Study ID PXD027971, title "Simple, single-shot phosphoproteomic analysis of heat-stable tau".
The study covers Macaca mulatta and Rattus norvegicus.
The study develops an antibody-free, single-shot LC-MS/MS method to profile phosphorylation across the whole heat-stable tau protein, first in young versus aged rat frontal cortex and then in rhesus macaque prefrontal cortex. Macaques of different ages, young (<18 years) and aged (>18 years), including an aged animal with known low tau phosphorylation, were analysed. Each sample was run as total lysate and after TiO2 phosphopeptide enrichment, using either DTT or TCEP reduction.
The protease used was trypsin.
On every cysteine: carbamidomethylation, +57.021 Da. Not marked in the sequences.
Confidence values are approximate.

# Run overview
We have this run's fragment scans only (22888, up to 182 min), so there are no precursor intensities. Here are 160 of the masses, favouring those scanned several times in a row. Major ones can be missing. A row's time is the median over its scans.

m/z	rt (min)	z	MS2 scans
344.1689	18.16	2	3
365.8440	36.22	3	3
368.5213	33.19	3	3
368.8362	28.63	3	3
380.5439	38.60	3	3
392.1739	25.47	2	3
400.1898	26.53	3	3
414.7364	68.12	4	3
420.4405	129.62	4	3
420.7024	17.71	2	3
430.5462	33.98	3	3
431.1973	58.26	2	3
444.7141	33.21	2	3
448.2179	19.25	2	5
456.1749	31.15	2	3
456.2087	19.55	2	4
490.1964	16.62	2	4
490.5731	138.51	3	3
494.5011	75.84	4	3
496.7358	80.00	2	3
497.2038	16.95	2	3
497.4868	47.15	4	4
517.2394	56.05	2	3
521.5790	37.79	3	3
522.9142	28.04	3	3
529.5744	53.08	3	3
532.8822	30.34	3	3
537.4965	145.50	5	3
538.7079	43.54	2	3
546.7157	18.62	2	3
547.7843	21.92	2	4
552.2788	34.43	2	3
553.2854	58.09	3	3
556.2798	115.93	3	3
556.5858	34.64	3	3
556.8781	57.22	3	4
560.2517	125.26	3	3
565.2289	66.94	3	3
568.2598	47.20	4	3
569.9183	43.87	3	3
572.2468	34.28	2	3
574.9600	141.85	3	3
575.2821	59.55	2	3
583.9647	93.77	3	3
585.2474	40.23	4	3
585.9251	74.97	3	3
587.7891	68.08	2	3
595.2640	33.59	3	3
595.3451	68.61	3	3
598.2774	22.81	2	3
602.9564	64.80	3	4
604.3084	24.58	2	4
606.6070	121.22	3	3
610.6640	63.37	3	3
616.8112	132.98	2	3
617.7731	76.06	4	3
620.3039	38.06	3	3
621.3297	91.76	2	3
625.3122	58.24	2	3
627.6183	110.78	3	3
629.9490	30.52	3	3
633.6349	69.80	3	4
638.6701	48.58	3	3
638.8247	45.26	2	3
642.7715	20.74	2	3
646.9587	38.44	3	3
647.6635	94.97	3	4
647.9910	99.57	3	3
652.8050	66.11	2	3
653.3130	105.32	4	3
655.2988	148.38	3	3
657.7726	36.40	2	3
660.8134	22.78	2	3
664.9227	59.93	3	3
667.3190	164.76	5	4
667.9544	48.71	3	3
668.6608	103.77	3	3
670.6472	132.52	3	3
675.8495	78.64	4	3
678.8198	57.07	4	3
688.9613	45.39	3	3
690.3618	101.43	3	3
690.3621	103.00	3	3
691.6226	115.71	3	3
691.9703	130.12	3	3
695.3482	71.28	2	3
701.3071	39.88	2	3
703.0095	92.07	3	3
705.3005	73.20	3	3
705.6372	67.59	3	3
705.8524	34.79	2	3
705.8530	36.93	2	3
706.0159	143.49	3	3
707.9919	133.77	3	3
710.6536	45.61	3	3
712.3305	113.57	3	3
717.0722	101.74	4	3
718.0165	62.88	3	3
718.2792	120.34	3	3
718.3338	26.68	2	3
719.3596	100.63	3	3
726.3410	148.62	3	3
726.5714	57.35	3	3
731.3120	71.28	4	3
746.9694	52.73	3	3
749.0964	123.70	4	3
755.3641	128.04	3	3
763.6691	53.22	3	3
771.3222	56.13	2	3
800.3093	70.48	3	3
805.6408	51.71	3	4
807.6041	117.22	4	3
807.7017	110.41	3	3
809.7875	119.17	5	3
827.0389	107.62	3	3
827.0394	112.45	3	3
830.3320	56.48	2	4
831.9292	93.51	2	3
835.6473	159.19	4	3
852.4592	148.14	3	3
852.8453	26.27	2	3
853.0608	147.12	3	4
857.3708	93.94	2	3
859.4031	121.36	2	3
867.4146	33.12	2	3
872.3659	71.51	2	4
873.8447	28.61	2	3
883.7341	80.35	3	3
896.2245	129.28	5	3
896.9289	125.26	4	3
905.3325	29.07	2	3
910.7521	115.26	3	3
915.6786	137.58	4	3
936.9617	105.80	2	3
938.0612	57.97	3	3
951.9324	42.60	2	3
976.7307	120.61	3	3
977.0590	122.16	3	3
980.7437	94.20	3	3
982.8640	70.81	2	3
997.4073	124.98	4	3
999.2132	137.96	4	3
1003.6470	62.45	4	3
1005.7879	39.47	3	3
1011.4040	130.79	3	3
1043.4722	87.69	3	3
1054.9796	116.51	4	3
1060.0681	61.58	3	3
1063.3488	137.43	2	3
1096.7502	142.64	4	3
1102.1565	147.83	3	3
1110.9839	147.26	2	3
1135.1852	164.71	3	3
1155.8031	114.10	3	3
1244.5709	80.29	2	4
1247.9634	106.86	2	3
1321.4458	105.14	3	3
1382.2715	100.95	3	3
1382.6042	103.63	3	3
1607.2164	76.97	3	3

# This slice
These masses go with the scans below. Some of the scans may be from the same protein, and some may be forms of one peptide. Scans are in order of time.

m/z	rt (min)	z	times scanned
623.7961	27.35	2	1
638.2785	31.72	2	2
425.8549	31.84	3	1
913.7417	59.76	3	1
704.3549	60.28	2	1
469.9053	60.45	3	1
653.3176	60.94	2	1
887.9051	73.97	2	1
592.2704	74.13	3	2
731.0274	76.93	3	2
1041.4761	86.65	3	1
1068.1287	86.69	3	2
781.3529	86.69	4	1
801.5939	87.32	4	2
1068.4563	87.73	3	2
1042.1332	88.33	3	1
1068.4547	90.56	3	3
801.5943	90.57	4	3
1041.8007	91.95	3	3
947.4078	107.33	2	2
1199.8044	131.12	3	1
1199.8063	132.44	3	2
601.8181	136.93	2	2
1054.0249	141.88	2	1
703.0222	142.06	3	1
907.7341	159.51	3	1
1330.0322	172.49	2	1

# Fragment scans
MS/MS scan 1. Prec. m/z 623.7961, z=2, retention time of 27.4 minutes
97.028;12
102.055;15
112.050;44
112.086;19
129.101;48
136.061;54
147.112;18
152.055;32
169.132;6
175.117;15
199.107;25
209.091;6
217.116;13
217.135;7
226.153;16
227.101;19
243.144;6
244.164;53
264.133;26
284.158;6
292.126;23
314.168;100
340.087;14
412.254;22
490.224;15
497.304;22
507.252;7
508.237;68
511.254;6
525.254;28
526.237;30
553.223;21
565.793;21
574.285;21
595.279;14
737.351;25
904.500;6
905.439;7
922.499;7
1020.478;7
Top candidate: PEPSRST(+79.97)PAPK, tentative / PEPS(+79.97)RSTPAPK, doubtful / PEPSRS(+79.97)TPAPK, doubtful
Source protein: a variant or close relative of Histone H2B type 1 (Q00715, Rattus norvegicus)
Annotated peaks, taking the likeliest candidate: E immonium 102.055, R-NH3 immonium 112.086, y(1)-H2O 129.101, y(1) 147.112, a(2) 199.107, b(2)-H2O 209.091, y(2)-H2O 226.153, b(2) 227.101, y(2) 244.164, y(4) 412.254, b(7)-H3PO4 737.351, b(9)-H3PO4 905.439, y(9)-H3PO4 922.499, y(9) 1020.478

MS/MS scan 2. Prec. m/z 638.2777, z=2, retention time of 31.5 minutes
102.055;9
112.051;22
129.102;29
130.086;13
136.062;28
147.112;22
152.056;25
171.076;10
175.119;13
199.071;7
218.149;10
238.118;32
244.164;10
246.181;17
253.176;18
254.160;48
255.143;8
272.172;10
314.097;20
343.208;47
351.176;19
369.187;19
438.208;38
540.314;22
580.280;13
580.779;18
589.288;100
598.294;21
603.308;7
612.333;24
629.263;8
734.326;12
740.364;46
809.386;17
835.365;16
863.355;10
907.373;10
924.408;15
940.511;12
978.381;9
Top candidate: RPDS(+79.97)PGQDAPR, confident
Source protein: APC membrane recruitment protein 2 (Amer2, A0A0G2JWK6, Rattus norvegicus)
Annotated peaks: y(1) 175.119, b(2) 254.160, y(2)-NH3 255.143, y(2) 272.172, y(3) 343.208, b(3)-H2O 351.176, b(3) 369.187, b(4)-H3PO4 438.208, parent-H3PO4++ 589.288, parent-H2O++ 629.263, y(7) 740.364, y(8)-H3PO4 809.386, b(8)-H3PO4 835.365, y(8) 907.373, y(9)-H3PO4 924.408

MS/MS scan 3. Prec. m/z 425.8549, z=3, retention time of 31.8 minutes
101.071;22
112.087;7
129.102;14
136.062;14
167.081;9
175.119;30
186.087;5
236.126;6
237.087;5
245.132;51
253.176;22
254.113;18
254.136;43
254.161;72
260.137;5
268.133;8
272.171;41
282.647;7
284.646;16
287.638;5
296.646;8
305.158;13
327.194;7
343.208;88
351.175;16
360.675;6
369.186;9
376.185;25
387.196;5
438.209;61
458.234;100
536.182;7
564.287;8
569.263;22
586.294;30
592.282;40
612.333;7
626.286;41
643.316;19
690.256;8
Same neutral mass as scan 2, at another charge and at about the same time. Recurring here: that scan's b(2), b(3), y(1), y(2) and y(3).
Top candidate: RPDS(+79.97)PGQDAPR, confident
Source protein: APC membrane recruitment protein 2 (Amer2, A0A0G2JWK6, Rattus norvegicus)
Annotated peaks: Q immonium 101.071, R-NH3 immonium 112.087, y(1) 175.119, int(GQ) 186.087, b(2) 254.161, b(5)-H3PO4++ 268.133, y(2) 272.171, y(5)-H2O++ 284.646, b(6)-H3PO4++ 296.646, y(3) 343.208, b(3)-H2O 351.175, b(7)-H3PO4++ 360.675, b(3) 369.186, b(4)-H3PO4 438.209, y(4) 458.234, b(4) 536.182, y(5)-NH3 569.263, y(5) 586.294, b(6)-H3PO4 592.282, y(6)-NH3 626.286, y(6) 643.316, b(6) 690.256

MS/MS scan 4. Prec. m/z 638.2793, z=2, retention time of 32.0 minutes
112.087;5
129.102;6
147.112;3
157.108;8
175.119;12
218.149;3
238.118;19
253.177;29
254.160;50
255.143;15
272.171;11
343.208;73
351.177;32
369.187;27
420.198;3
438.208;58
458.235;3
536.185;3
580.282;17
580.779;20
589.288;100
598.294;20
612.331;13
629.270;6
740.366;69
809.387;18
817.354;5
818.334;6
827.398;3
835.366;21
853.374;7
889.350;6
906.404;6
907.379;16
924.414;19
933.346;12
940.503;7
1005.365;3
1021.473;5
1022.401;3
The same neutral mass as scan 3, at another charge and at about the same time. Recurring here: scan 3's b(2), b(3), b(4), y(1), y(2), y(3) and y(4).
Top candidate: RPDS(+79.97)PGQDAPR, confident
Source protein: APC membrane recruitment protein 2 (Amer2, A0A0G2JWK6, Rattus norvegicus)
Annotated peaks: R-NH3 immonium 112.087, y(1)-H2O 157.108, y(1) 175.119, b(2) 254.160, y(2)-NH3 255.143, y(2) 272.171, y(3) 343.208, b(3)-H2O 351.177, b(3) 369.187, b(4)-H3PO4 438.208, y(4) 458.235, b(4) 536.185, parent-H3PO4++ 589.288, parent-H2O++ 629.270, y(7) 740.366, y(8)-H3PO4 809.387, b(8)-H3PO4 835.366, y(8)-H2O 889.350, b(9)-H3PO4 906.404, y(9)-H3PO4 924.414, b(8) 933.346, y(9)-NH3 1005.365, y(10)-H3PO4 1021.473, y(9) 1022.401

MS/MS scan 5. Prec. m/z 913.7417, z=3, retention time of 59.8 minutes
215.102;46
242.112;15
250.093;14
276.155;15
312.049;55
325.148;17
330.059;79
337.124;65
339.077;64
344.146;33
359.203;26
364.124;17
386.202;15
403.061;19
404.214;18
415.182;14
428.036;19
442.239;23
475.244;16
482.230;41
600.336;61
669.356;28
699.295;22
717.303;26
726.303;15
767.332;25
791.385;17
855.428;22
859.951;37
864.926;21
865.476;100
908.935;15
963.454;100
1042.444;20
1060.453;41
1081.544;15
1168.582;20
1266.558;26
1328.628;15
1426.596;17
Top candidate: DVEAGGSQSQTPGSTASSEPVS(+79.97)PVQEK, fairly confident
Source protein: Rho GTPase activating protein 32 (Arhgap32, A0ABK0LN08, Rattus norvegicus)
Annotated peaks: b(2) 215.102, int(PGS) 242.112, y(2) 276.155, b(3) 344.146, int(PVS(+79.97)) 364.124, y(3)-H2O 386.202, y(3) 404.214, b(4) 415.182, y(8)++ 482.230, y(5) 600.336, y(6)-H3PO4 669.356, b(8)-H2O 726.303, y(6) 767.332, y(16)-H3PO4++ 791.385, y(8)-H3PO4 865.476, y(8) 963.454, b(11)-H2O 1042.444, b(11) 1060.453, y(10)-H3PO4 1081.544, y(11)-H3PO4 1168.582, y(11) 1266.558

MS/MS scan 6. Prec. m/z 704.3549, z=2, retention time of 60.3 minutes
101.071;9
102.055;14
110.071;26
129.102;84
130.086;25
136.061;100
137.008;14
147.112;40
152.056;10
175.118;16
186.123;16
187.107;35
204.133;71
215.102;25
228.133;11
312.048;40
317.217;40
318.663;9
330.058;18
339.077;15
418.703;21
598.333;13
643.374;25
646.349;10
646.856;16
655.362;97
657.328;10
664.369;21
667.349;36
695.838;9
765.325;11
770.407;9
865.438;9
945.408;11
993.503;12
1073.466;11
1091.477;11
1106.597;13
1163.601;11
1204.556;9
Top candidate: DVINRS(+79.97)PTQLGK, confident
Source protein: Rho GTPase activating protein 32 (Arhgap32, A0ABK0LN08, Rattus norvegicus)
Annotated peaks: Q immonium 101.071, y(1)-H2O 129.102, y(1)-NH3 130.086, y(1) 147.112, y(2)-H2O 186.123, a(2) 187.107, y(2) 204.133, b(2) 215.102, int(IN) 228.133, y(3) 317.217, b(5) 598.333, y(6) 643.374, parent-H3PO4++ 655.362, b(6)-H3PO4 667.349, parent-NH3++ 695.838, b(6) 765.325, b(8)-H2O 945.408, b(9)-H3PO4 993.503, b(9)-H2O 1073.466, b(9) 1091.477, b(10)-H3PO4 1106.597, b(11)-H3PO4 1163.601, b(10) 1204.556

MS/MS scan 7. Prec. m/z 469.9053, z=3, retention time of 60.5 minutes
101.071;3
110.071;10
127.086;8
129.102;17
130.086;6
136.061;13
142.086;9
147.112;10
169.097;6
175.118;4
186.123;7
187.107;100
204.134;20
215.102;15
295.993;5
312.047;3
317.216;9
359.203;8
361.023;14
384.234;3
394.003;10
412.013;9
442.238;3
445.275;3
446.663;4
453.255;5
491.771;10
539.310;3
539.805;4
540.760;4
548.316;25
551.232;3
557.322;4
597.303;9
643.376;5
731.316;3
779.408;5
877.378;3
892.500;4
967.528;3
Same neutral mass as scan 6, in a different charge state and at about the same time. Recurring here: scan 6's b(2), y(1), y(2), y(3) and y(6).
Top candidate: DVINRS(+79.97)PTQLGK, confident
Source protein: Rho GTPase activating protein 32 (Arhgap32, A0ABK0LN08, Rattus norvegicus)
Annotated peaks: Q immonium 101.071, y(1)-H2O 129.102, y(1)-NH3 130.086, y(1) 147.112, y(2)-H2O 186.123, a(2) 187.107, y(2) 204.134, b(2) 215.102, y(3) 317.216, int(INR) 384.234, y(4) 445.275, y(9)-H3PO4++ 491.771, y(9)++ 540.760, y(10)-H3PO4++ 548.316, int(INRS(+79.97)) 551.232, y(10)++ 597.303, y(6) 643.376

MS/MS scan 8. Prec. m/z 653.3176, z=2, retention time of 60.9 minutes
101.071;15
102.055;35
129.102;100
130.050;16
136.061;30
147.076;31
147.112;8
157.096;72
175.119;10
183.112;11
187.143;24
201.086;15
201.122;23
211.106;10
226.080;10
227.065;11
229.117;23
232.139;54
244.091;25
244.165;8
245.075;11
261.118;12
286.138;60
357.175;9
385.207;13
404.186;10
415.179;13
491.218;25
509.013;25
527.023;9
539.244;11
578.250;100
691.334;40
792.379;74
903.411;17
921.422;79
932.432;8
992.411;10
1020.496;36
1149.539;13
Top candidate: GVQ(+0.98)VETISSGDGR, confident
Source protein: Peptidyl-prolyl cis-trans isomerase FKBP1A (Fkbp1a, Q62658, Rattus norvegicus)
Annotated peaks: E immonium 102.055, a(2) 129.102, b(2) 157.096, y(1) 175.119, int(IS-H2O) 183.112, int(IS) 201.122, int(VQ(+0.98)) 229.117, y(2) 232.139, b(3) 286.138, b(4) 385.207, y(4) 404.186, y(5) 491.218, y(6) 578.250, y(7) 691.334, y(8) 792.379, y(9)-H2O 903.411, y(9) 921.422, y(10) 1020.496, y(11) 1149.539

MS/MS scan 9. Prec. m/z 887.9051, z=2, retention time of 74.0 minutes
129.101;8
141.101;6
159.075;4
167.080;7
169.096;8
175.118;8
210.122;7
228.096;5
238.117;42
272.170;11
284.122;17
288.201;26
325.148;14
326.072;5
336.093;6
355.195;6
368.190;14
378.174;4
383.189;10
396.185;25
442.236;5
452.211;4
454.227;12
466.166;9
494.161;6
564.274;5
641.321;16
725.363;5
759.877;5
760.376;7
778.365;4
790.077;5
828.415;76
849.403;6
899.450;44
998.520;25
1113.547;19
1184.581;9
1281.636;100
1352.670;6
Top candidate: SAS(+79.97)PAPADVAPAQEDLR, confident
Source protein: Ras GTPase-activating protein-binding protein 1 (G3bp1, D3ZYS7, Rattus norvegicus)
Annotated peaks: int(PA-CO) 141.101, b(2) 159.075, int(PA) 169.096, y(1) 175.118, b(3)-H3PO4 228.096, int(PAD) 284.122, y(2) 288.201, b(4)-H3PO4 325.148, b(3) 326.072, int(AS(+79.97)P) 336.093, int(APAQ) 368.190, int(PADV) 383.189, b(5)-H3PO4 396.185, int(PAPAD) 452.211, int(PADVA) 454.227, a(5) 466.166, b(5) 494.161, b(7)-H3PO4 564.274, y(12)++ 641.321, y(14)++ 725.363, y(15)-H3PO4++ 759.877, y(15)-H3PO4++ isotope 760.376, b(9)-H3PO4 778.365, y(7) 828.415, b(10)-H3PO4 849.403, y(8) 899.450, y(9) 998.520, y(10) 1113.547, y(11) 1184.581, y(12) 1281.636, y(13) 1352.670

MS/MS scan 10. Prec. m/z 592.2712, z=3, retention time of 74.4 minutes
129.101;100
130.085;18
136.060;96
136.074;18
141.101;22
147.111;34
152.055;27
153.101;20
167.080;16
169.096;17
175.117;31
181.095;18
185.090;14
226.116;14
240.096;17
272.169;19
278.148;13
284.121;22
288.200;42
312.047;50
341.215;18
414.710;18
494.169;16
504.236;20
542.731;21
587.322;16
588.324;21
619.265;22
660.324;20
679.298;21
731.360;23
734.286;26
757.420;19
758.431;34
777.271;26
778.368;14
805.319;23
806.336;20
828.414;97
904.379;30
The same neutral mass as scan 9, at another charge and at about the same time. The peaks in common include scan 9's y(1), y(2) and y(7).
Top candidate: SAS(+79.97)PAPADVAPAQEDLR, tentative / S(+79.97)ASPAPADVAPAQEDLR, tentative
Source protein: Ras GTPase-activating protein-binding protein 1 (G3bp1, D3ZYS7, Rattus norvegicus)
Annotated peaks, taking the likeliest candidate: y(1) 175.117, int(PAD) 284.121, y(2) 288.200, y(7)++ 414.710, y(5) 660.324, b(8)-H3PO4 679.298, y(6) 731.360, b(8) 777.271, b(9)-H3PO4 778.368, y(7) 828.414

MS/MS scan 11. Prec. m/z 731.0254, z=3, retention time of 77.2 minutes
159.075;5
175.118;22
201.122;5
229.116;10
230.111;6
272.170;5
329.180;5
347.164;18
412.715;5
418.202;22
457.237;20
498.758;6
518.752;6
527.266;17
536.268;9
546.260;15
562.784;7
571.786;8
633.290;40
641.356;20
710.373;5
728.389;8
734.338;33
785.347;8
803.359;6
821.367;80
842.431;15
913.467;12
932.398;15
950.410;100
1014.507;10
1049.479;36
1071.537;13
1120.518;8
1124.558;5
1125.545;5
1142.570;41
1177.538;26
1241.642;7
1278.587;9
Top candidate: KAEGAALSNATGAVESTSQAGDR, confident
Source protein: Protein kinase C and casein kinase substrate in neurons protein 1 (Pacsin1, Q9Z0W5, Rattus norvegicus)
Annotated peaks: int(TG) 159.075, y(1) 175.118, int(LS) 201.122, int(VE) 229.116, int(ATG) 230.111, b(3) 329.180, y(3) 347.164, b(9)-H2O++ 412.715, y(4) 418.202, b(5) 457.237, b(11)-H2O++ 498.758, b(12)-H2O++ 527.266, b(12)++ 536.268, y(5) 546.260, b(13)-H2O++ 562.784, b(13)++ 571.786, y(6) 633.290, b(7) 641.356, b(8)-H2O 710.373, b(8) 728.389, y(7) 734.338, y(8)-H2O 803.359, y(8) 821.367, b(9) 842.431, b(10) 913.467, y(9)-H2O 932.398, y(9) 950.410, b(11) 1014.507, y(10) 1049.479, b(12) 1071.537, y(11) 1120.518, b(13)-H2O 1124.558, b(13)-NH3 1125.545, b(13) 1142.570, y(12) 1177.538, b(14) 1241.642, y(13) 1278.587

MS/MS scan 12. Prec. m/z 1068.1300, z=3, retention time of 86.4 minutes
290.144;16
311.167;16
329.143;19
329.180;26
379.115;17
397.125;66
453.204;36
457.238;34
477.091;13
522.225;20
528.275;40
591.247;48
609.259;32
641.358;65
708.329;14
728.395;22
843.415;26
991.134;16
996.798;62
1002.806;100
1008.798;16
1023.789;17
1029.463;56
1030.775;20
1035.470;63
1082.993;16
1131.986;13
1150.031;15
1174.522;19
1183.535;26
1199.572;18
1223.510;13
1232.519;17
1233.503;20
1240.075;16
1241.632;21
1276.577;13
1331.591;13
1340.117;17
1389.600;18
Top candidate: KAEGAALSNATGAVES(+79.97)TSQAGDRGSVSS(+79.97)YDR, doubtful / KAEGAALSNATGAVESTSQAGDRGS(+79.97)VSS(+79.97)YDR, doubtful / KAEGAALSNATGAVESTS(+79.97)QAGDRGSVSS(+79.97)YDR, doubtful / KAEGAALSNATGAVEST(+79.97)SQAGDRGSVSS(+79.97)YDR, doubtful
Source protein: Protein kinase C and casein kinase substrate in neurons protein 1 (Pacsin1, Q9Z0W5, Rattus norvegicus), if the peptide is right
Annotated peaks, taking the likeliest candidate: y(2) 290.144, b(3)-H2O 311.167, int(AEGA) 329.143, b(3) 329.180, y(3) 453.204, b(5) 457.238, y(4)-H3PO4 522.225, b(6) 528.275, y(5)-H3PO4 609.259, b(7) 641.358, y(6)-H3PO4 708.329, b(8) 728.395, parent-H3PO4+++ 1035.470, y(22)-H3PO4++ 1131.986, b(26)-H3PO4++ 1199.572, y(24)-H3PO4++ 1232.519, b(14) 1241.632

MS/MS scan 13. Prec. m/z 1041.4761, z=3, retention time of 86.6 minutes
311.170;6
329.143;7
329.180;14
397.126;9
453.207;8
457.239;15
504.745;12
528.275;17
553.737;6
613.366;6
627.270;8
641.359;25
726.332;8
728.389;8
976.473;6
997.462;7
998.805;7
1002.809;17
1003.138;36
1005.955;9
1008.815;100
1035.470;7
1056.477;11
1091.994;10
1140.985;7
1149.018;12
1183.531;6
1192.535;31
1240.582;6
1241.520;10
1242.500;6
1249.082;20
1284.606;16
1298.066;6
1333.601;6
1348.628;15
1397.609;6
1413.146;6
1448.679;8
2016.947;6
Relative to scan 11, the neutral mass is about 931.35 Da heavier. Recurring here: that scan's b(3), b(5), b(7) and b(8).
Top candidate: KAEGAALSNATGAVESTSQAGDRGS(+79.97)VSSYDR, fairly confident
Source protein: Protein kinase C and casein kinase substrate in neurons protein 1 (Pacsin1, Q9Z0W5, Rattus norvegicus)
Annotated peaks: b(3)-H2O 311.170, int(AEGA) 329.143, b(3) 329.180, y(3) 453.207, b(5) 457.239, y(9)-H3PO4++ 504.745, b(6) 528.275, y(9)++ 553.737, a(7) 613.366, y(5) 627.270, b(7) 641.359, y(6) 726.332, b(8) 728.389, y(20)-H3PO4++ 1005.955, parent-H3PO4+++ 1008.815, parent-H2O+++ 1035.470, y(21)-H3PO4++ 1056.477, y(22)-H3PO4++ 1091.994, y(22)++ 1140.985, y(23)-H3PO4++ 1149.018, y(24)-H3PO4++ 1192.535, y(24)++ 1241.520, y(25)-H3PO4++ 1249.082, y(25)++ 1298.066, y(28)-H3PO4++ 1348.628, y(28)++ 1397.609, y(29)-H3PO4++ 1413.146, b(22) 2016.947

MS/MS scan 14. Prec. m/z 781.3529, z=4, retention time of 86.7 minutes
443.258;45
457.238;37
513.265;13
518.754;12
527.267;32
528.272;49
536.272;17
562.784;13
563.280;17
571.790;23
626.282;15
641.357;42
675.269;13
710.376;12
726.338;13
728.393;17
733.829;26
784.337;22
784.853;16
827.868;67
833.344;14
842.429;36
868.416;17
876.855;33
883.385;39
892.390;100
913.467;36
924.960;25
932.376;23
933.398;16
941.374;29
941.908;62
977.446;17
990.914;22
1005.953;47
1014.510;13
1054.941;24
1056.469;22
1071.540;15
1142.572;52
The same neutral mass as scan 13, in a different charge state and at about the same time. Recurring here: that scan's b(5), b(6), b(7), b(8) and y(6).
Top candidate: KAEGAALSNATGAVESTSQAGDRGS(+79.97)VSSYDR, leaning / KAEGAALSNATGAVESTSQAGDRGSVS(+79.97)SYDR, doubtful / KAEGAALSNATGAVESTSQAGDRGSVSS(+79.97)YDR, doubtful
Source protein: Protein kinase C and casein kinase substrate in neurons protein 1 (Pacsin1, Q9Z0W5, Rattus norvegicus)
Annotated peaks, taking the likeliest candidate: b(5) 457.238, b(12)-H2O++ 527.267, b(6) 528.272, b(12)++ 536.272, b(13)-H2O++ 562.784, b(13)-NH3++ 563.280, b(13)++ 571.790, y(12)-H3PO4++ 626.282, b(7) 641.357, y(12)++ 675.269, b(8)-H2O 710.376, y(6) 726.338, b(8) 728.393, y(14)-H3PO4++ 733.829, y(16)-H3PO4++ 827.868, y(15)++ 833.344, b(9) 842.429, y(16)++ 876.855, y(17)-H3PO4++ 892.390, b(10) 913.467, y(17)-H2O++ 932.376, y(17)++ 941.374, y(19)-H3PO4++ 977.446, y(18)++ 990.914, y(20)-H3PO4++ 1005.953, b(11) 1014.510, y(20)++ 1054.941, y(21)-H3PO4++ 1056.469, b(12) 1071.540, b(13) 1142.572

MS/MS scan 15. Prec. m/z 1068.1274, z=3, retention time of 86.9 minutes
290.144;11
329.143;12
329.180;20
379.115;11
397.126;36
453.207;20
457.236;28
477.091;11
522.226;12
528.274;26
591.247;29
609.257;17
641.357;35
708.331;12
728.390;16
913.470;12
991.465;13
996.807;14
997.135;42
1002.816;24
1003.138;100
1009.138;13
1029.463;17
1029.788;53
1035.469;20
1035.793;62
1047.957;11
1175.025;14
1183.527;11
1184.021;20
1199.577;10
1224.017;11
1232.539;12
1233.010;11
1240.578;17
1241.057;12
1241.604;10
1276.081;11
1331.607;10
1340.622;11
Top candidate: KAEGAALSNATGAVESTS(+79.97)QAGDRGSVSS(+79.97)YDR, doubtful / KAEGAALSNATGAVES(+79.97)TSQAGDRGSVSS(+79.97)YDR, doubtful / KAEGAALSNATGAVESTSQAGDRGS(+79.97)VSS(+79.97)YDR, doubtful / KAEGAALSNAT(+79.97)GAVESTSQAGDRGSVSS(+79.97)YDR, doubtful
Source protein: Protein kinase C and casein kinase substrate in neurons protein 1 (Pacsin1, Q9Z0W5, Rattus norvegicus), if the peptide is right
Annotated peaks, taking the likeliest candidate: y(2) 290.144, int(AEGA) 329.143, b(3) 329.180, y(3) 453.207, b(5) 457.236, y(4)-H3PO4 522.226, b(6) 528.274, y(5)-H3PO4 609.257, b(7) 641.357, y(6)-H3PO4 708.331, b(8) 728.390, b(10) 913.470, parent-H3PO4+++ 1035.469, b(26)-H3PO4++ 1199.577

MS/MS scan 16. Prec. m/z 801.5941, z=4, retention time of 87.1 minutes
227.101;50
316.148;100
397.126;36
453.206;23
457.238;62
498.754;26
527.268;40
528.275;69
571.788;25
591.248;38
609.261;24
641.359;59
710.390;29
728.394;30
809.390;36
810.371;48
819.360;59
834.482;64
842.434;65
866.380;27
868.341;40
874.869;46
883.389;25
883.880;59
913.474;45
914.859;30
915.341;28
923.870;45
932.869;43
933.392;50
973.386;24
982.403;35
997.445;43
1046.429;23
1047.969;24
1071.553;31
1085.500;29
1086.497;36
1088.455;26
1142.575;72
Compared with scan 13, the neutral mass is about 80.94 Da heavier. The peaks in common include that scan's b(5), b(6), b(7), b(8) and y(3).
Top candidate: KAEGAALSNATGAVES(+79.97)T(+79.97)SQ(+0.98)AGDRGSVSSYDR, leaning
Source protein: Protein kinase C and casein kinase substrate in neurons protein 1 (Pacsin1, Q9Z0W5, Rattus norvegicus), if the peptide is right
Annotated peaks: y(3) 453.206, b(5) 457.238, b(11)-H2O++ 498.754, b(12)-H2O++ 527.268, b(6) 528.275, b(13)++ 571.788, y(5)-H2O 609.261, b(7) 641.359, b(8)-H2O 710.390, b(8) 728.394, b(9) 842.434, y(16)-H3PO4++ 868.341, b(10) 913.474, y(17)-H3PO4++ 932.869, y(18)-H3PO4++ 982.403, y(20)-H3PO4++ 1046.429, b(12) 1071.553, b(13) 1142.575

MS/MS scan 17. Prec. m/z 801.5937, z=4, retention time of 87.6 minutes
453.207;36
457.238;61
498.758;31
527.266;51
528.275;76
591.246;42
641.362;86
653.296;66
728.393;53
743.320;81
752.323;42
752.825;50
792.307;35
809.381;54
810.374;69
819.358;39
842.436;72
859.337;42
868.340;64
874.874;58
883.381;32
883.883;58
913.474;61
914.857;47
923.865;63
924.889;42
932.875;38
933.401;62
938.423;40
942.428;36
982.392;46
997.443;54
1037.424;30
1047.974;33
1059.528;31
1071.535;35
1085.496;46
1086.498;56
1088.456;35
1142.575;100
Top candidate: KAEGAALSNATGAVES(+79.97)TSQ(+0.98)AGDRGSVSS(+79.97)YDR, doubtful / KAEGAALSNATGAVESTSQAGDRGS(+79.97)VS(+79.97)SYDR selected as M+1, doubtful / KAEGAALSNATGAVES(+79.97)TSQAGDRGSVS(+79.97)SYDR selected as M+1, doubtful / KAEGAALSNATGAVESTSQAGDRGS(+79.97)VSS(+79.97)YDR selected as M+1, doubtful
Source protein: Protein kinase C and casein kinase substrate in neurons protein 1 (Pacsin1, Q9Z0W5, Rattus norvegicus), if the peptide is right
Annotated peaks, taking the likeliest candidate: y(3) 453.207, b(5) 457.238, b(11)-H2O++ 498.758, b(12)-H2O++ 527.266, b(6) 528.275, b(7) 641.362, b(8) 728.393, b(9) 842.436, y(16)-H3PO4++ 868.340, b(10) 913.474, y(17)-H3PO4++ 932.875, y(18)-H3PO4++ 982.392, b(12) 1071.535, y(9)-H2O 1088.456, b(13) 1142.575

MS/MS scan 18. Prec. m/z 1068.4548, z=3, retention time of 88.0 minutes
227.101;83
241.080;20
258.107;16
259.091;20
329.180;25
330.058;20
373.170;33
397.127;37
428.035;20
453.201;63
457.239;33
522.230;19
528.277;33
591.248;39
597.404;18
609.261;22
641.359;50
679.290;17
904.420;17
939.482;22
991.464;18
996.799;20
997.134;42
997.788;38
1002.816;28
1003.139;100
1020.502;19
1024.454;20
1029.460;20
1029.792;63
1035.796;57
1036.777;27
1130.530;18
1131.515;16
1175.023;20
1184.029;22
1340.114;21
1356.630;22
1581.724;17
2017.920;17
Top candidate: KAEGAALSNATGAVESTSQAGDRGS(+79.97)VSS(+79.97)YDR selected as M+1, doubtful / KAEGAALSNATGAVESTS(+79.97)QAGDRGSVSS(+79.97)YDR selected as M+1, doubtful / KAEGAALSNATGAVES(+79.97)TSQAGDRGSVSS(+79.97)YDR selected as M+1, doubtful / KAEGAALS(+79.97)NATGAVESTSQAGDRGSVSS(+79.97)YDR selected as M+1, doubtful
Source protein: Protein kinase C and casein kinase substrate in neurons protein 1 (Pacsin1, Q9Z0W5, Rattus norvegicus), if the peptide is right
Annotated peaks, taking the likeliest candidate: int(AEG) 258.107, b(3) 329.180, b(5) 457.239, y(4)-H3PO4 522.230, b(6) 528.277, y(5)-H3PO4 609.261, b(7) 641.359

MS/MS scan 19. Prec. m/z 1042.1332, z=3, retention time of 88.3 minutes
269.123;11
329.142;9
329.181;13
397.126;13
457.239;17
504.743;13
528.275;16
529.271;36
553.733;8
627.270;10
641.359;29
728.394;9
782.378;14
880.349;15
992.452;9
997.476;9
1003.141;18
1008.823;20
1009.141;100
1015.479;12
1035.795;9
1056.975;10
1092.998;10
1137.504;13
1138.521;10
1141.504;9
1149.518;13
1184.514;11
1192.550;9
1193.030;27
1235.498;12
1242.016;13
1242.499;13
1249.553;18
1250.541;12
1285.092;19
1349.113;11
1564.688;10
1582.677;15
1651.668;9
Top candidate: KAEGAALSNAT(+79.97)GAVESTSQ(+0.98)AGDRGSVSSYDR selected as M+1, leaning / KAEGAALSN(+0.98)AT(+79.97)GAVESTSQAGDRGSVSSYDR selected as M+1, doubtful
Source protein: Protein kinase C and casein kinase substrate in neurons protein 1 (Pacsin1, Q9Z0W5, Rattus norvegicus)
Annotated peaks, taking the likeliest candidate: int(AEGA) 329.142, b(3) 329.181, b(5) 457.239, y(9)-H2O++ 504.743, b(6) 528.275, y(5) 627.270, b(7) 641.359, b(8) 728.394, parent-H3PO4+++ 1009.141, parent-H2O+++ 1035.795, y(21)-H3PO4++ 1056.975, y(23)-H3PO4++ 1149.518, y(24)-H3PO4++ 1193.030, y(24)++ 1242.016, y(26)-H3PO4++ 1285.092, y(28)-H3PO4++ 1349.113

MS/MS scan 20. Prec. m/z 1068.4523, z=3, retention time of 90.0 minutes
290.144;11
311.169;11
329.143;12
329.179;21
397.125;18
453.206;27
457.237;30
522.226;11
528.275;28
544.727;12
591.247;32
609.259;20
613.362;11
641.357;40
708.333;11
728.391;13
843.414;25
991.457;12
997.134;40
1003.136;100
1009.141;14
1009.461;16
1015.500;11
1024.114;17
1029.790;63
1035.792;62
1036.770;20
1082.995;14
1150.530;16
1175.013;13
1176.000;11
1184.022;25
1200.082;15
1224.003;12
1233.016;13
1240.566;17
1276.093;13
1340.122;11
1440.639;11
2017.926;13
Against scan 13, this peptide measures about 80.93 Da heavier. Shared peaks include that scan's b(3), b(5), b(6), b(7), b(8) and y(3).
Top candidate: KAEGAALSN(+0.98)AT(+79.97)GAVESTSQAGDRGSVSS(+79.97)YDR, leaning / KAEGAALSNATGAVESTSQAGDRGS(+79.97)VSS(+79.97)YDR selected as M+1, doubtful
Source protein: Protein kinase C and casein kinase substrate in neurons protein 1 (Pacsin1, Q9Z0W5, Rattus norvegicus)
Annotated peaks, taking the likeliest candidate: y(2) 290.144, b(3)-H2O 311.169, int(AEGA) 329.143, b(3) 329.179, y(3) 453.206, b(5) 457.237, y(4)-H3PO4 522.226, b(6) 528.275, y(9)-H2O++ 544.727, y(5)-H3PO4 609.259, a(7) 613.362, b(7) 641.357, b(8) 728.391, b(9) 843.414, parent-H3PO4+++ 1035.792, b(25)-H3PO4++ 1150.530, y(24)-H3PO4++ 1233.016

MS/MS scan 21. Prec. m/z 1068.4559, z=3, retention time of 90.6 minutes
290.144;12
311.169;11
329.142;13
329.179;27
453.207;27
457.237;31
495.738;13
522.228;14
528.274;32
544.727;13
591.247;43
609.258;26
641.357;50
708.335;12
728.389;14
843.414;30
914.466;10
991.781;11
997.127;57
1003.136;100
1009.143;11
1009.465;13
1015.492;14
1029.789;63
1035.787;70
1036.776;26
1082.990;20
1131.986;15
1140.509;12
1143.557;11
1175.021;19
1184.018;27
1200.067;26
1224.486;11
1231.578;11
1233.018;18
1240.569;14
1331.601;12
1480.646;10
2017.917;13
Compared with scan 13, the neutral mass is about 80.94 Da heavier. The peaks in common include that scan's b(3), b(5), b(6), b(7), b(8) and y(3).
Top candidate: KAEGAALSN(+0.98)ATGAVESTSQAGDRGS(+79.97)VS(+79.97)SYDR, fairly confident
Source protein: Protein kinase C and casein kinase substrate in neurons protein 1 (Pacsin1, Q9Z0W5, Rattus norvegicus)
Annotated peaks: y(2) 290.144, b(3)-H2O 311.169, int(AEGA) 329.142, b(3) 329.179, y(3) 453.207, b(5) 457.237, y(4)-H2O 522.228, b(6) 528.274, y(9)-H3PO4++ 544.727, y(5)-H3PO4 609.258, b(7) 641.357, b(8) 728.389, b(9) 843.414, b(22)++ 1009.465, b(11) 1015.492, parent-H3PO4+++ 1035.787, y(22)-H3PO4++ 1131.986, b(13) 1143.557, b(26)-H3PO4++ 1200.067, b(22) 2017.917

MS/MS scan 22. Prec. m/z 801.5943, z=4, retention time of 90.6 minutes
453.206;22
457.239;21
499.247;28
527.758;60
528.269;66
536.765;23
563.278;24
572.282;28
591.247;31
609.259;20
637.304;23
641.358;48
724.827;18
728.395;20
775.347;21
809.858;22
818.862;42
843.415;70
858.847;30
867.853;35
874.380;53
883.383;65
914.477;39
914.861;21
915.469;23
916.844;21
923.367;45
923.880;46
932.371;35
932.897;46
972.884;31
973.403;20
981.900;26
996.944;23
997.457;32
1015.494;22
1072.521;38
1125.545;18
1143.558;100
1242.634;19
The same neutral mass as scan 21, in a different charge state and at about the same time. A modification may sit on another residue here, which would move the fragments between the two sites. The peaks in common include that scan's b(5), b(6), b(7), b(8), b(9), b(11), b(13) and y(3).
Top candidate: KAEGAALSN(+0.98)ATGAVESTSQAGDRGS(+79.97)VSS(+79.97)YDR, fairly confident
Source protein: Protein kinase C and casein kinase substrate in neurons protein 1 (Pacsin1, Q9Z0W5, Rattus norvegicus)
Annotated peaks: y(3) 453.206, b(5) 457.239, b(11)-H2O++ 499.247, b(12)-H2O++ 527.758, b(6) 528.269, b(12)++ 536.765, b(13)-H2O++ 563.278, b(13)++ 572.282, y(5)-H3PO4 609.259, b(7) 641.358, b(8) 728.395, b(9) 843.415, y(16)-H3PO4++ 867.853, y(16)++ 916.844, y(17)-H3PO4++ 932.371, y(18)-H3PO4++ 981.900, b(11) 1015.494, b(12) 1072.521, b(13)-H2O 1125.545, b(13) 1143.558, b(14) 1242.634

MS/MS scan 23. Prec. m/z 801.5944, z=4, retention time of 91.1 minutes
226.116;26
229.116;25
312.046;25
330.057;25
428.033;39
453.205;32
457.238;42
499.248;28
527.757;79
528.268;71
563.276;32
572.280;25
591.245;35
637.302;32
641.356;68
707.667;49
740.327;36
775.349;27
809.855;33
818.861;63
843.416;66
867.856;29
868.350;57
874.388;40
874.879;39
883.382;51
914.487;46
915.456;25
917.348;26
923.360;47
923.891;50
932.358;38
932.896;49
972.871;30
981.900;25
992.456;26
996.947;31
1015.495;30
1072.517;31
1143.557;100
Top candidate: unassigned

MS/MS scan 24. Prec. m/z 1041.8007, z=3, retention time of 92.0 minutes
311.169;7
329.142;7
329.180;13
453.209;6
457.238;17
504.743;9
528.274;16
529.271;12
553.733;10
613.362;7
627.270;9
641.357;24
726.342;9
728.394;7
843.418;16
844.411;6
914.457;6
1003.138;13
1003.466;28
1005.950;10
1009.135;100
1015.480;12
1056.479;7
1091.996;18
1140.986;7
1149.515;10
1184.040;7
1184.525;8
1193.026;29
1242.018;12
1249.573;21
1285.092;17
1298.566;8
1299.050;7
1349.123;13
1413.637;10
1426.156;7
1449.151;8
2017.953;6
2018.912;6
Compared with scan 21, the neutral mass is about 79.97 Da lighter. The peaks in common include scan 21's b(3), b(5), b(6), b(7), b(8), b(9), b(22) and y(3).
Top candidate: KAEGAALSN(+0.98)ATGAVESTSQAGDRGS(+79.97)VSSYDR, fairly confident
Source protein: Protein kinase C and casein kinase substrate in neurons protein 1 (Pacsin1, Q9Z0W5, Rattus norvegicus)
Annotated peaks: b(3)-H2O 311.169, int(AEGA) 329.142, b(3) 329.180, y(3) 453.209, b(5) 457.238, y(9)-H3PO4++ 504.743, b(6) 528.274, y(9)++ 553.733, a(7) 613.362, y(5) 627.270, b(7) 641.357, y(6) 726.342, b(8) 728.394, b(9) 843.418, b(10) 914.457, y(20)-H3PO4++ 1005.950, parent-H3PO4+++ 1009.135, y(21)-H3PO4++ 1056.479, y(22)-H3PO4++ 1091.996, y(22)++ 1140.986, y(23)-H3PO4++ 1149.515, y(24)-H3PO4++ 1193.026, y(24)++ 1242.018, y(25)-H3PO4++ 1249.573, y(26)-H3PO4++ 1285.092, y(25)++ 1298.566, y(28)-H3PO4++ 1349.123, y(29)-H3PO4++ 1413.637, b(30)-H3PO4++ 1426.156, y(30)-H3PO4++ 1449.151, b(22) 2017.953

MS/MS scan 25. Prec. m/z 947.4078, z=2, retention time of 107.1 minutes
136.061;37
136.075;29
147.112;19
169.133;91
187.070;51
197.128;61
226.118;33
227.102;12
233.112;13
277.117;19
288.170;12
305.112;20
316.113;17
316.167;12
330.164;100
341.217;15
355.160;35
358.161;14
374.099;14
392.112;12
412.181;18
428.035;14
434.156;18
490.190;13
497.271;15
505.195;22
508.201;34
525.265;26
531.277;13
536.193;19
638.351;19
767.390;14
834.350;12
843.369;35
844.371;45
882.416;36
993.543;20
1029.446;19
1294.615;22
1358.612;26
Top candidate: none found

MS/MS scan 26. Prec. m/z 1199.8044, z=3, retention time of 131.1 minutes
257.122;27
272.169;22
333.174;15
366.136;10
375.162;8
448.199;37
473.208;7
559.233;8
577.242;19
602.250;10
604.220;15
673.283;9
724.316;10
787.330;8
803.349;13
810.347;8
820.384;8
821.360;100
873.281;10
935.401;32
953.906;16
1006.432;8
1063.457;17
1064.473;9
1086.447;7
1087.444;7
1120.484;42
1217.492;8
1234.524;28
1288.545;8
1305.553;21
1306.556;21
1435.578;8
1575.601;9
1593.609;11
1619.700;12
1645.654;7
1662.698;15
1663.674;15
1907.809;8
Top candidate: GQAYATEWS(+79.97)DDESGNPFGGNEANGGANPFEDDAK, doubtful / GQAYAT(+79.97)EWSDDESGNPFGGNEANGGANPFEDDAK, doubtful / GQAYATEWSDDES(+79.97)GNPFGGNEANGGANPFEDDAK, doubtful
Source protein: Protein kinase C and casein kinase substrate in neurons protein 1 (Pacsin1, Q9Z0W5, Rattus norvegicus)
Annotated peaks, taking the likeliest candidate: b(3) 257.122, y(3) 333.174, y(4) 448.199, b(5)-H2O 473.208, y(5)-H2O 559.233, y(5) 577.242, int(PFGGNE) 602.250, int(PFEDD) 604.220, y(6) 724.316, y(7) 821.360, y(8) 935.401, y(19)++ 953.906, y(9) 1006.432, y(10) 1063.457, y(11) 1120.484, y(12)-NH3 1217.492, y(12) 1234.524, y(13)-NH3 1288.545, y(13) 1305.553, y(13) isotope 1306.556, b(15)-H3PO4 1593.609, y(17)-NH3 1645.654, y(17) 1662.698

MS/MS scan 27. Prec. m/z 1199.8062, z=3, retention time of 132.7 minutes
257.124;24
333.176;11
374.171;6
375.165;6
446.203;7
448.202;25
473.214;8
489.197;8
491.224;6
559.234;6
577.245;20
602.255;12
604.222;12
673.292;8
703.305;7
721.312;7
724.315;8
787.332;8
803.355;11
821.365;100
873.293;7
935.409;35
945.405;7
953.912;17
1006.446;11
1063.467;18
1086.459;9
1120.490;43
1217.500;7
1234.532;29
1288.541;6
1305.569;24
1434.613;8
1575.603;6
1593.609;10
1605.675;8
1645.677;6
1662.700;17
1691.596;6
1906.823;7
Top candidate: GQAYATEWS(+79.97)DDESGNPFGGNEANGGANPFEDDAK, tentative / GQAYATEWSDDES(+79.97)GNPFGGNEANGGANPFEDDAK, tentative
Source protein: Protein kinase C and casein kinase substrate in neurons protein 1 (Pacsin1, Q9Z0W5, Rattus norvegicus)
Annotated peaks, taking the likeliest candidate: b(3) 257.124, y(3) 333.176, int(PFE) 374.171, y(4) 448.202, b(5)-H2O 473.214, int(PFED) 489.197, b(5) 491.224, y(5)-H2O 559.234, y(5) 577.245, int(PFGGNE) 602.255, int(PFEDD) 604.222, b(7)-H2O 703.305, b(7) 721.312, y(6) 724.315, y(7) 821.365, y(8) 935.409, y(19)-NH3++ 945.405, y(19)++ 953.912, y(9) 1006.446, y(10) 1063.467, y(11) 1120.490, y(12)-NH3 1217.500, y(12) 1234.532, y(13)-NH3 1288.541, y(13) 1305.569, y(14) 1434.613, b(15)-H3PO4 1593.609, y(16) 1605.675, y(17)-NH3 1645.677, y(17) 1662.700, b(15) 1691.596, y(19) 1906.823

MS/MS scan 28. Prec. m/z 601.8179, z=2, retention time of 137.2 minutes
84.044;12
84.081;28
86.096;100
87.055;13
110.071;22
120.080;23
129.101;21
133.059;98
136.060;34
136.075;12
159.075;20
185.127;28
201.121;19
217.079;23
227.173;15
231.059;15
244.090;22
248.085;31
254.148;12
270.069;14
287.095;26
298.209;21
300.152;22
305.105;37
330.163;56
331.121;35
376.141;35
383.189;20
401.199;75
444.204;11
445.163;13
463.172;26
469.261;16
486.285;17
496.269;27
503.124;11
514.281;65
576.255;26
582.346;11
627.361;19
Top candidate: TDLALILSAGDN, confident
Source protein: Calbindin (Calb1, P07171, Rattus norvegicus)
Annotated peaks: L/I immonium 86.096, N immonium 87.055, y(1) 133.059, int(SA) 159.075, int(LA) 185.127, int(LS) 201.121, b(2) 217.079, int(LI) 227.173, y(2)-NH3 231.059, int(AGD) 244.090, y(2) 248.085, y(3)-H2O 287.095, int(LAL) 298.209, int(DLA) 300.152, y(3) 305.105, b(3) 330.163, int(SAGD) 331.121, y(4) 376.141, b(4)-H2O 383.189, b(4) 401.199, y(5)-H2O 445.163, y(5) 463.172, a(5) 486.285, b(5)-H2O 496.269, b(5) 514.281, y(6) 576.255, b(6) 627.361

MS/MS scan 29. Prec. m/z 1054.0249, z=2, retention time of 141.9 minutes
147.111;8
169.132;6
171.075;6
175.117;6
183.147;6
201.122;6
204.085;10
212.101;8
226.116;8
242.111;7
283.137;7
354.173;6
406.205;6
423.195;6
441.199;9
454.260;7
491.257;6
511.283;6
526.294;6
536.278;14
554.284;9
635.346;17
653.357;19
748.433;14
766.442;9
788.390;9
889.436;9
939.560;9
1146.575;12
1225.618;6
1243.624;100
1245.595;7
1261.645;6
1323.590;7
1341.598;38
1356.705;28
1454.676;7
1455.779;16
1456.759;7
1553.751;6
Top candidate: AAGPGSLVLPGSLTAS(+79.97)LECVK, fairly confident
Source protein: APC membrane recruitment protein 2 (Amer2, A0A0G2JWK6, Rattus norvegicus)
Annotated peaks: y(1) 147.111, int(SL) 201.122, int(GPG) 212.101, int(AGP) 226.116, int(PGS) 242.111, int(AGPG) 283.137, b(5) 354.173, y(3) 406.205, b(6)-H2O 423.195, b(6) 441.199, int(PGSLV) 454.260, a(7) 526.294, b(7)-H2O 536.278, b(7) 554.284, b(8)-H2O 635.346, b(8) 653.357, b(9)-H2O 748.433, b(9) 766.442, y(7)-H3PO4 788.390, y(8)-H3PO4 889.436, y(11)-H3PO4 1146.575, y(12)-H3PO4 1243.624, y(12)-H2O 1323.590, y(12) 1341.598, y(13)-H3PO4 1356.705, y(13) 1454.676, y(14)-H3PO4 1455.779, y(14) 1553.751

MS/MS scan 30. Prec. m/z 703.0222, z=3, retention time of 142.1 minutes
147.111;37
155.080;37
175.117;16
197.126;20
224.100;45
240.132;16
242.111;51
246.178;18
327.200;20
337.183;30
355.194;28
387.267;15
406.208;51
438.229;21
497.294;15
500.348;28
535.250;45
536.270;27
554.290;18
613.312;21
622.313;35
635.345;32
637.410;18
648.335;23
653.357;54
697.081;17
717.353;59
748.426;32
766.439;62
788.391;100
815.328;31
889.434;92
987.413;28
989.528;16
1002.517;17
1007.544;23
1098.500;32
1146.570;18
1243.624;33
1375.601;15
The same neutral mass as scan 29, at another charge and at about the same time. The peaks in common include that scan's b(7), b(8), b(9), y(1) and y(3).
Top candidate: AAGPGSLVLPGSLTAS(+79.97)LECVK, confident
Source protein: APC membrane recruitment protein 2 (Amer2, A0A0G2JWK6, Rattus norvegicus)
Annotated peaks: y(1) 147.111, int(GP) 155.080, int(PGS-H2O) 224.100, int(PGS) 242.111, y(2) 246.178, int(PGSL) 355.194, y(3) 406.208, y(4) 535.250, b(7) 554.290, y(12)-H3PO4++ 622.313, b(8)-H2O 635.345, y(5) 648.335, b(8) 653.357, y(6)-H3PO4 717.353, b(9)-H2O 748.426, b(9) 766.439, y(7)-H3PO4 788.391, y(6) 815.328, y(8)-H3PO4 889.434, y(8) 987.413, b(12)-H2O 989.528, y(9)-H3PO4 1002.517, b(12) 1007.544, y(11)-H3PO4 1146.570, y(12)-H3PO4 1243.624

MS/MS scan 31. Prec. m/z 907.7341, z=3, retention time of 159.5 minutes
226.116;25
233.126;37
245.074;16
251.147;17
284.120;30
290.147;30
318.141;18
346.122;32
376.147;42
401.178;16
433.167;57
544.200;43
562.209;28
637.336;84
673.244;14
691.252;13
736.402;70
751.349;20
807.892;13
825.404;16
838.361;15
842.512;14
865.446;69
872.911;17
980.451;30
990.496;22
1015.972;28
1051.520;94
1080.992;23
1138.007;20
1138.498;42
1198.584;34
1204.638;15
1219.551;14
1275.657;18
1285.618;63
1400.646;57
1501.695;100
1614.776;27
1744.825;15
Top candidate: (+42.01)-SGPYDEASEEITDSFWEVGNYKR, confident
Source protein: Protein kinase C and casein kinase substrate in neurons protein 1 (Pacsin1, Q9Z0W5, Rattus norvegicus)
Annotated peaks: int(DE) 245.074, b(3) 284.120, int(GPY) 318.141, int(SEE) 346.122, int(PYD) 376.147, int(GPYD) 433.167, b(5)-H2O 544.200, b(5) 562.209, y(5) 637.336, b(6)-H2O 673.244, b(6) 691.252, y(6) 736.402, y(12)++ 751.349, y(13)++ 807.892, y(7) 865.446, y(16)++ 980.451, y(17)++ 1015.972, y(8) 1051.520, y(19)++ 1138.007, y(9) 1198.584, y(10) 1285.618, y(11) 1400.646, y(12) 1501.695, y(13) 1614.776

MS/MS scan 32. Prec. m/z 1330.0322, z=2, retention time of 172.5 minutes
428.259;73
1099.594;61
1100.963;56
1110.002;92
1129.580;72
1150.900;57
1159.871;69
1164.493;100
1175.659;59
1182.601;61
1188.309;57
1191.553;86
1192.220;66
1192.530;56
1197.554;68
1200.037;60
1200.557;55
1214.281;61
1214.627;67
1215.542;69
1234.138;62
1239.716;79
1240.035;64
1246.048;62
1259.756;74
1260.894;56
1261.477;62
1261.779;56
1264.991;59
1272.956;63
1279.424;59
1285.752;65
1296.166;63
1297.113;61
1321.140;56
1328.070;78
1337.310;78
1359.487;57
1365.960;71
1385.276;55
Top candidate: M(+15.99)AT(+79.97)KCGNCGPGYS(+79.97)TPLEAMKGPR, tentative / M(+15.99)ATKCGNCGPGY(+79.97)S(+79.97)TPLEAMKGPR, doubtful
Source protein: Methanethiol oxidase (SELENBP1, I2CVY8, Macaca mulatta), if the peptide is right
Annotated peaks, taking the likeliest candidate: y(10) 1099.594

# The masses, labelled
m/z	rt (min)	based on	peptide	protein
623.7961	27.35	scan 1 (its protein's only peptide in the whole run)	PEPSRST(+79.97)PAPK (site uncertain)	a variant or close relative of Histone H2B type 1 (Q00715) (rests on one peptide)
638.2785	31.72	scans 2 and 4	RPDS(+79.97)PGQDAPR	Amer2
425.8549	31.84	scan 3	RPDS(+79.97)PGQDAPR	Amer2
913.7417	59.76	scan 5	DVEAGGSQSQTPGSTASSEPVS(+79.97)PVQEK	Arhgap32
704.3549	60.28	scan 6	DVINRS(+79.97)PTQLGK	Arhgap32
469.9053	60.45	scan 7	DVINRS(+79.97)PTQLGK	Arhgap32
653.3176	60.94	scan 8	GVQ(+0.98)VETISSGDGR	Fkbp1a
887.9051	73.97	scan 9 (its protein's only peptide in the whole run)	SAS(+79.97)PAPADVAPAQEDLR	G3bp1 (rests on one peptide)
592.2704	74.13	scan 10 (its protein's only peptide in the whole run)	SAS(+79.97)PAPADVAPAQEDLR (site uncertain)	G3bp1 (rests on one peptide)
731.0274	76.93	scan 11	KAEGAALSNATGAVESTSQAGDR	Pacsin1
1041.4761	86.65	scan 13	KAEGAALSNATGAVESTSQAGDRGS(+79.97)VSSYDR	Pacsin1
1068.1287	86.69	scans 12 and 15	KAEGAALSNATGAVES(+79.97)TSQAGDRGSVSS(+79.97)YDR (only a guess)	Pacsin1, if the peptide is right
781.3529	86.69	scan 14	KAEGAALSNATGAVESTSQAGDRGS(+79.97)VSSYDR (site uncertain)	Pacsin1
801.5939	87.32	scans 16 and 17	KAEGAALSNATGAVES(+79.97)T(+79.97)SQ(+0.98)AGDRGSVSSYDR (uncertain)	Pacsin1, if the peptide is right
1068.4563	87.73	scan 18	KAEGAALSNATGAVESTSQAGDRGS(+79.97)VSS(+79.97)YDR selected as M+1 (only a guess)	Pacsin1, if the peptide is right
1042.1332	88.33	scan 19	KAEGAALSNAT(+79.97)GAVESTSQ(+0.98)AGDRGSVSSYDR selected as M+1 (uncertain)	Pacsin1
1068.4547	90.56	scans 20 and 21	KAEGAALSN(+0.98)ATGAVESTSQAGDRGS(+79.97)VS(+79.97)SYDR	Pacsin1
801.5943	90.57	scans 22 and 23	KAEGAALSN(+0.98)ATGAVESTSQAGDRGS(+79.97)VSS(+79.97)YDR	Pacsin1
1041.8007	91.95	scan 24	KAEGAALSN(+0.98)ATGAVESTSQAGDRGS(+79.97)VSSYDR	Pacsin1
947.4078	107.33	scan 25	no label	-
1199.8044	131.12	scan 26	GQAYATEWS(+79.97)DDESGNPFGGNEANGGANPFEDDAK (site uncertain)	Pacsin1
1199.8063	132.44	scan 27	GQAYATEWS(+79.97)DDESGNPFGGNEANGGANPFEDDAK (site uncertain)	Pacsin1
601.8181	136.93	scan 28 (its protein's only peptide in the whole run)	TDLALILSAGDN	Calb1 (rests on one peptide)
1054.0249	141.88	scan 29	AAGPGSLVLPGSLTAS(+79.97)LECVK	Amer2
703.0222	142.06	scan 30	AAGPGSLVLPGSLTAS(+79.97)LECVK	Amer2
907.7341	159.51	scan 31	(+42.01)-SGPYDEASEEITDSFWEVGNYKR	Pacsin1
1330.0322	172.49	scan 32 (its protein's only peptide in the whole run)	M(+15.99)AT(+79.97)KCGNCGPGYS(+79.97)TPLEAMKGPR (only a guess)	SELENBP1, if the peptide is right (rests on one peptide)

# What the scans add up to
- Scans 2, 3, 4, 29 and 30: 2 peptides of APC membrane recruitment protein 2 (Amer2, A0A0G2JWK6, Rattus norvegicus). These scans cover residues 211-231 and 240-250 of its 614 residues.
- Scans 5, 6 and 7: 2 peptides of Rho GTPase activating protein 32 (Arhgap32, A0ABK0LN08, Rattus norvegicus). These scans cover residues 860-886 and 972-983 of its 2112 residues.
- Scans 11, 13, 14, 19, 20, 21, 22, 24, 26, 27 and 31: 4 peptides of Protein kinase C and casein kinase substrate in neurons protein 1 (Pacsin1, Q9Z0W5, Rattus norvegicus). These scans cover residues 2-24 and 319-383 of its 441 residues. Scans 12, 15, 16, 17 and 18 may belong here too.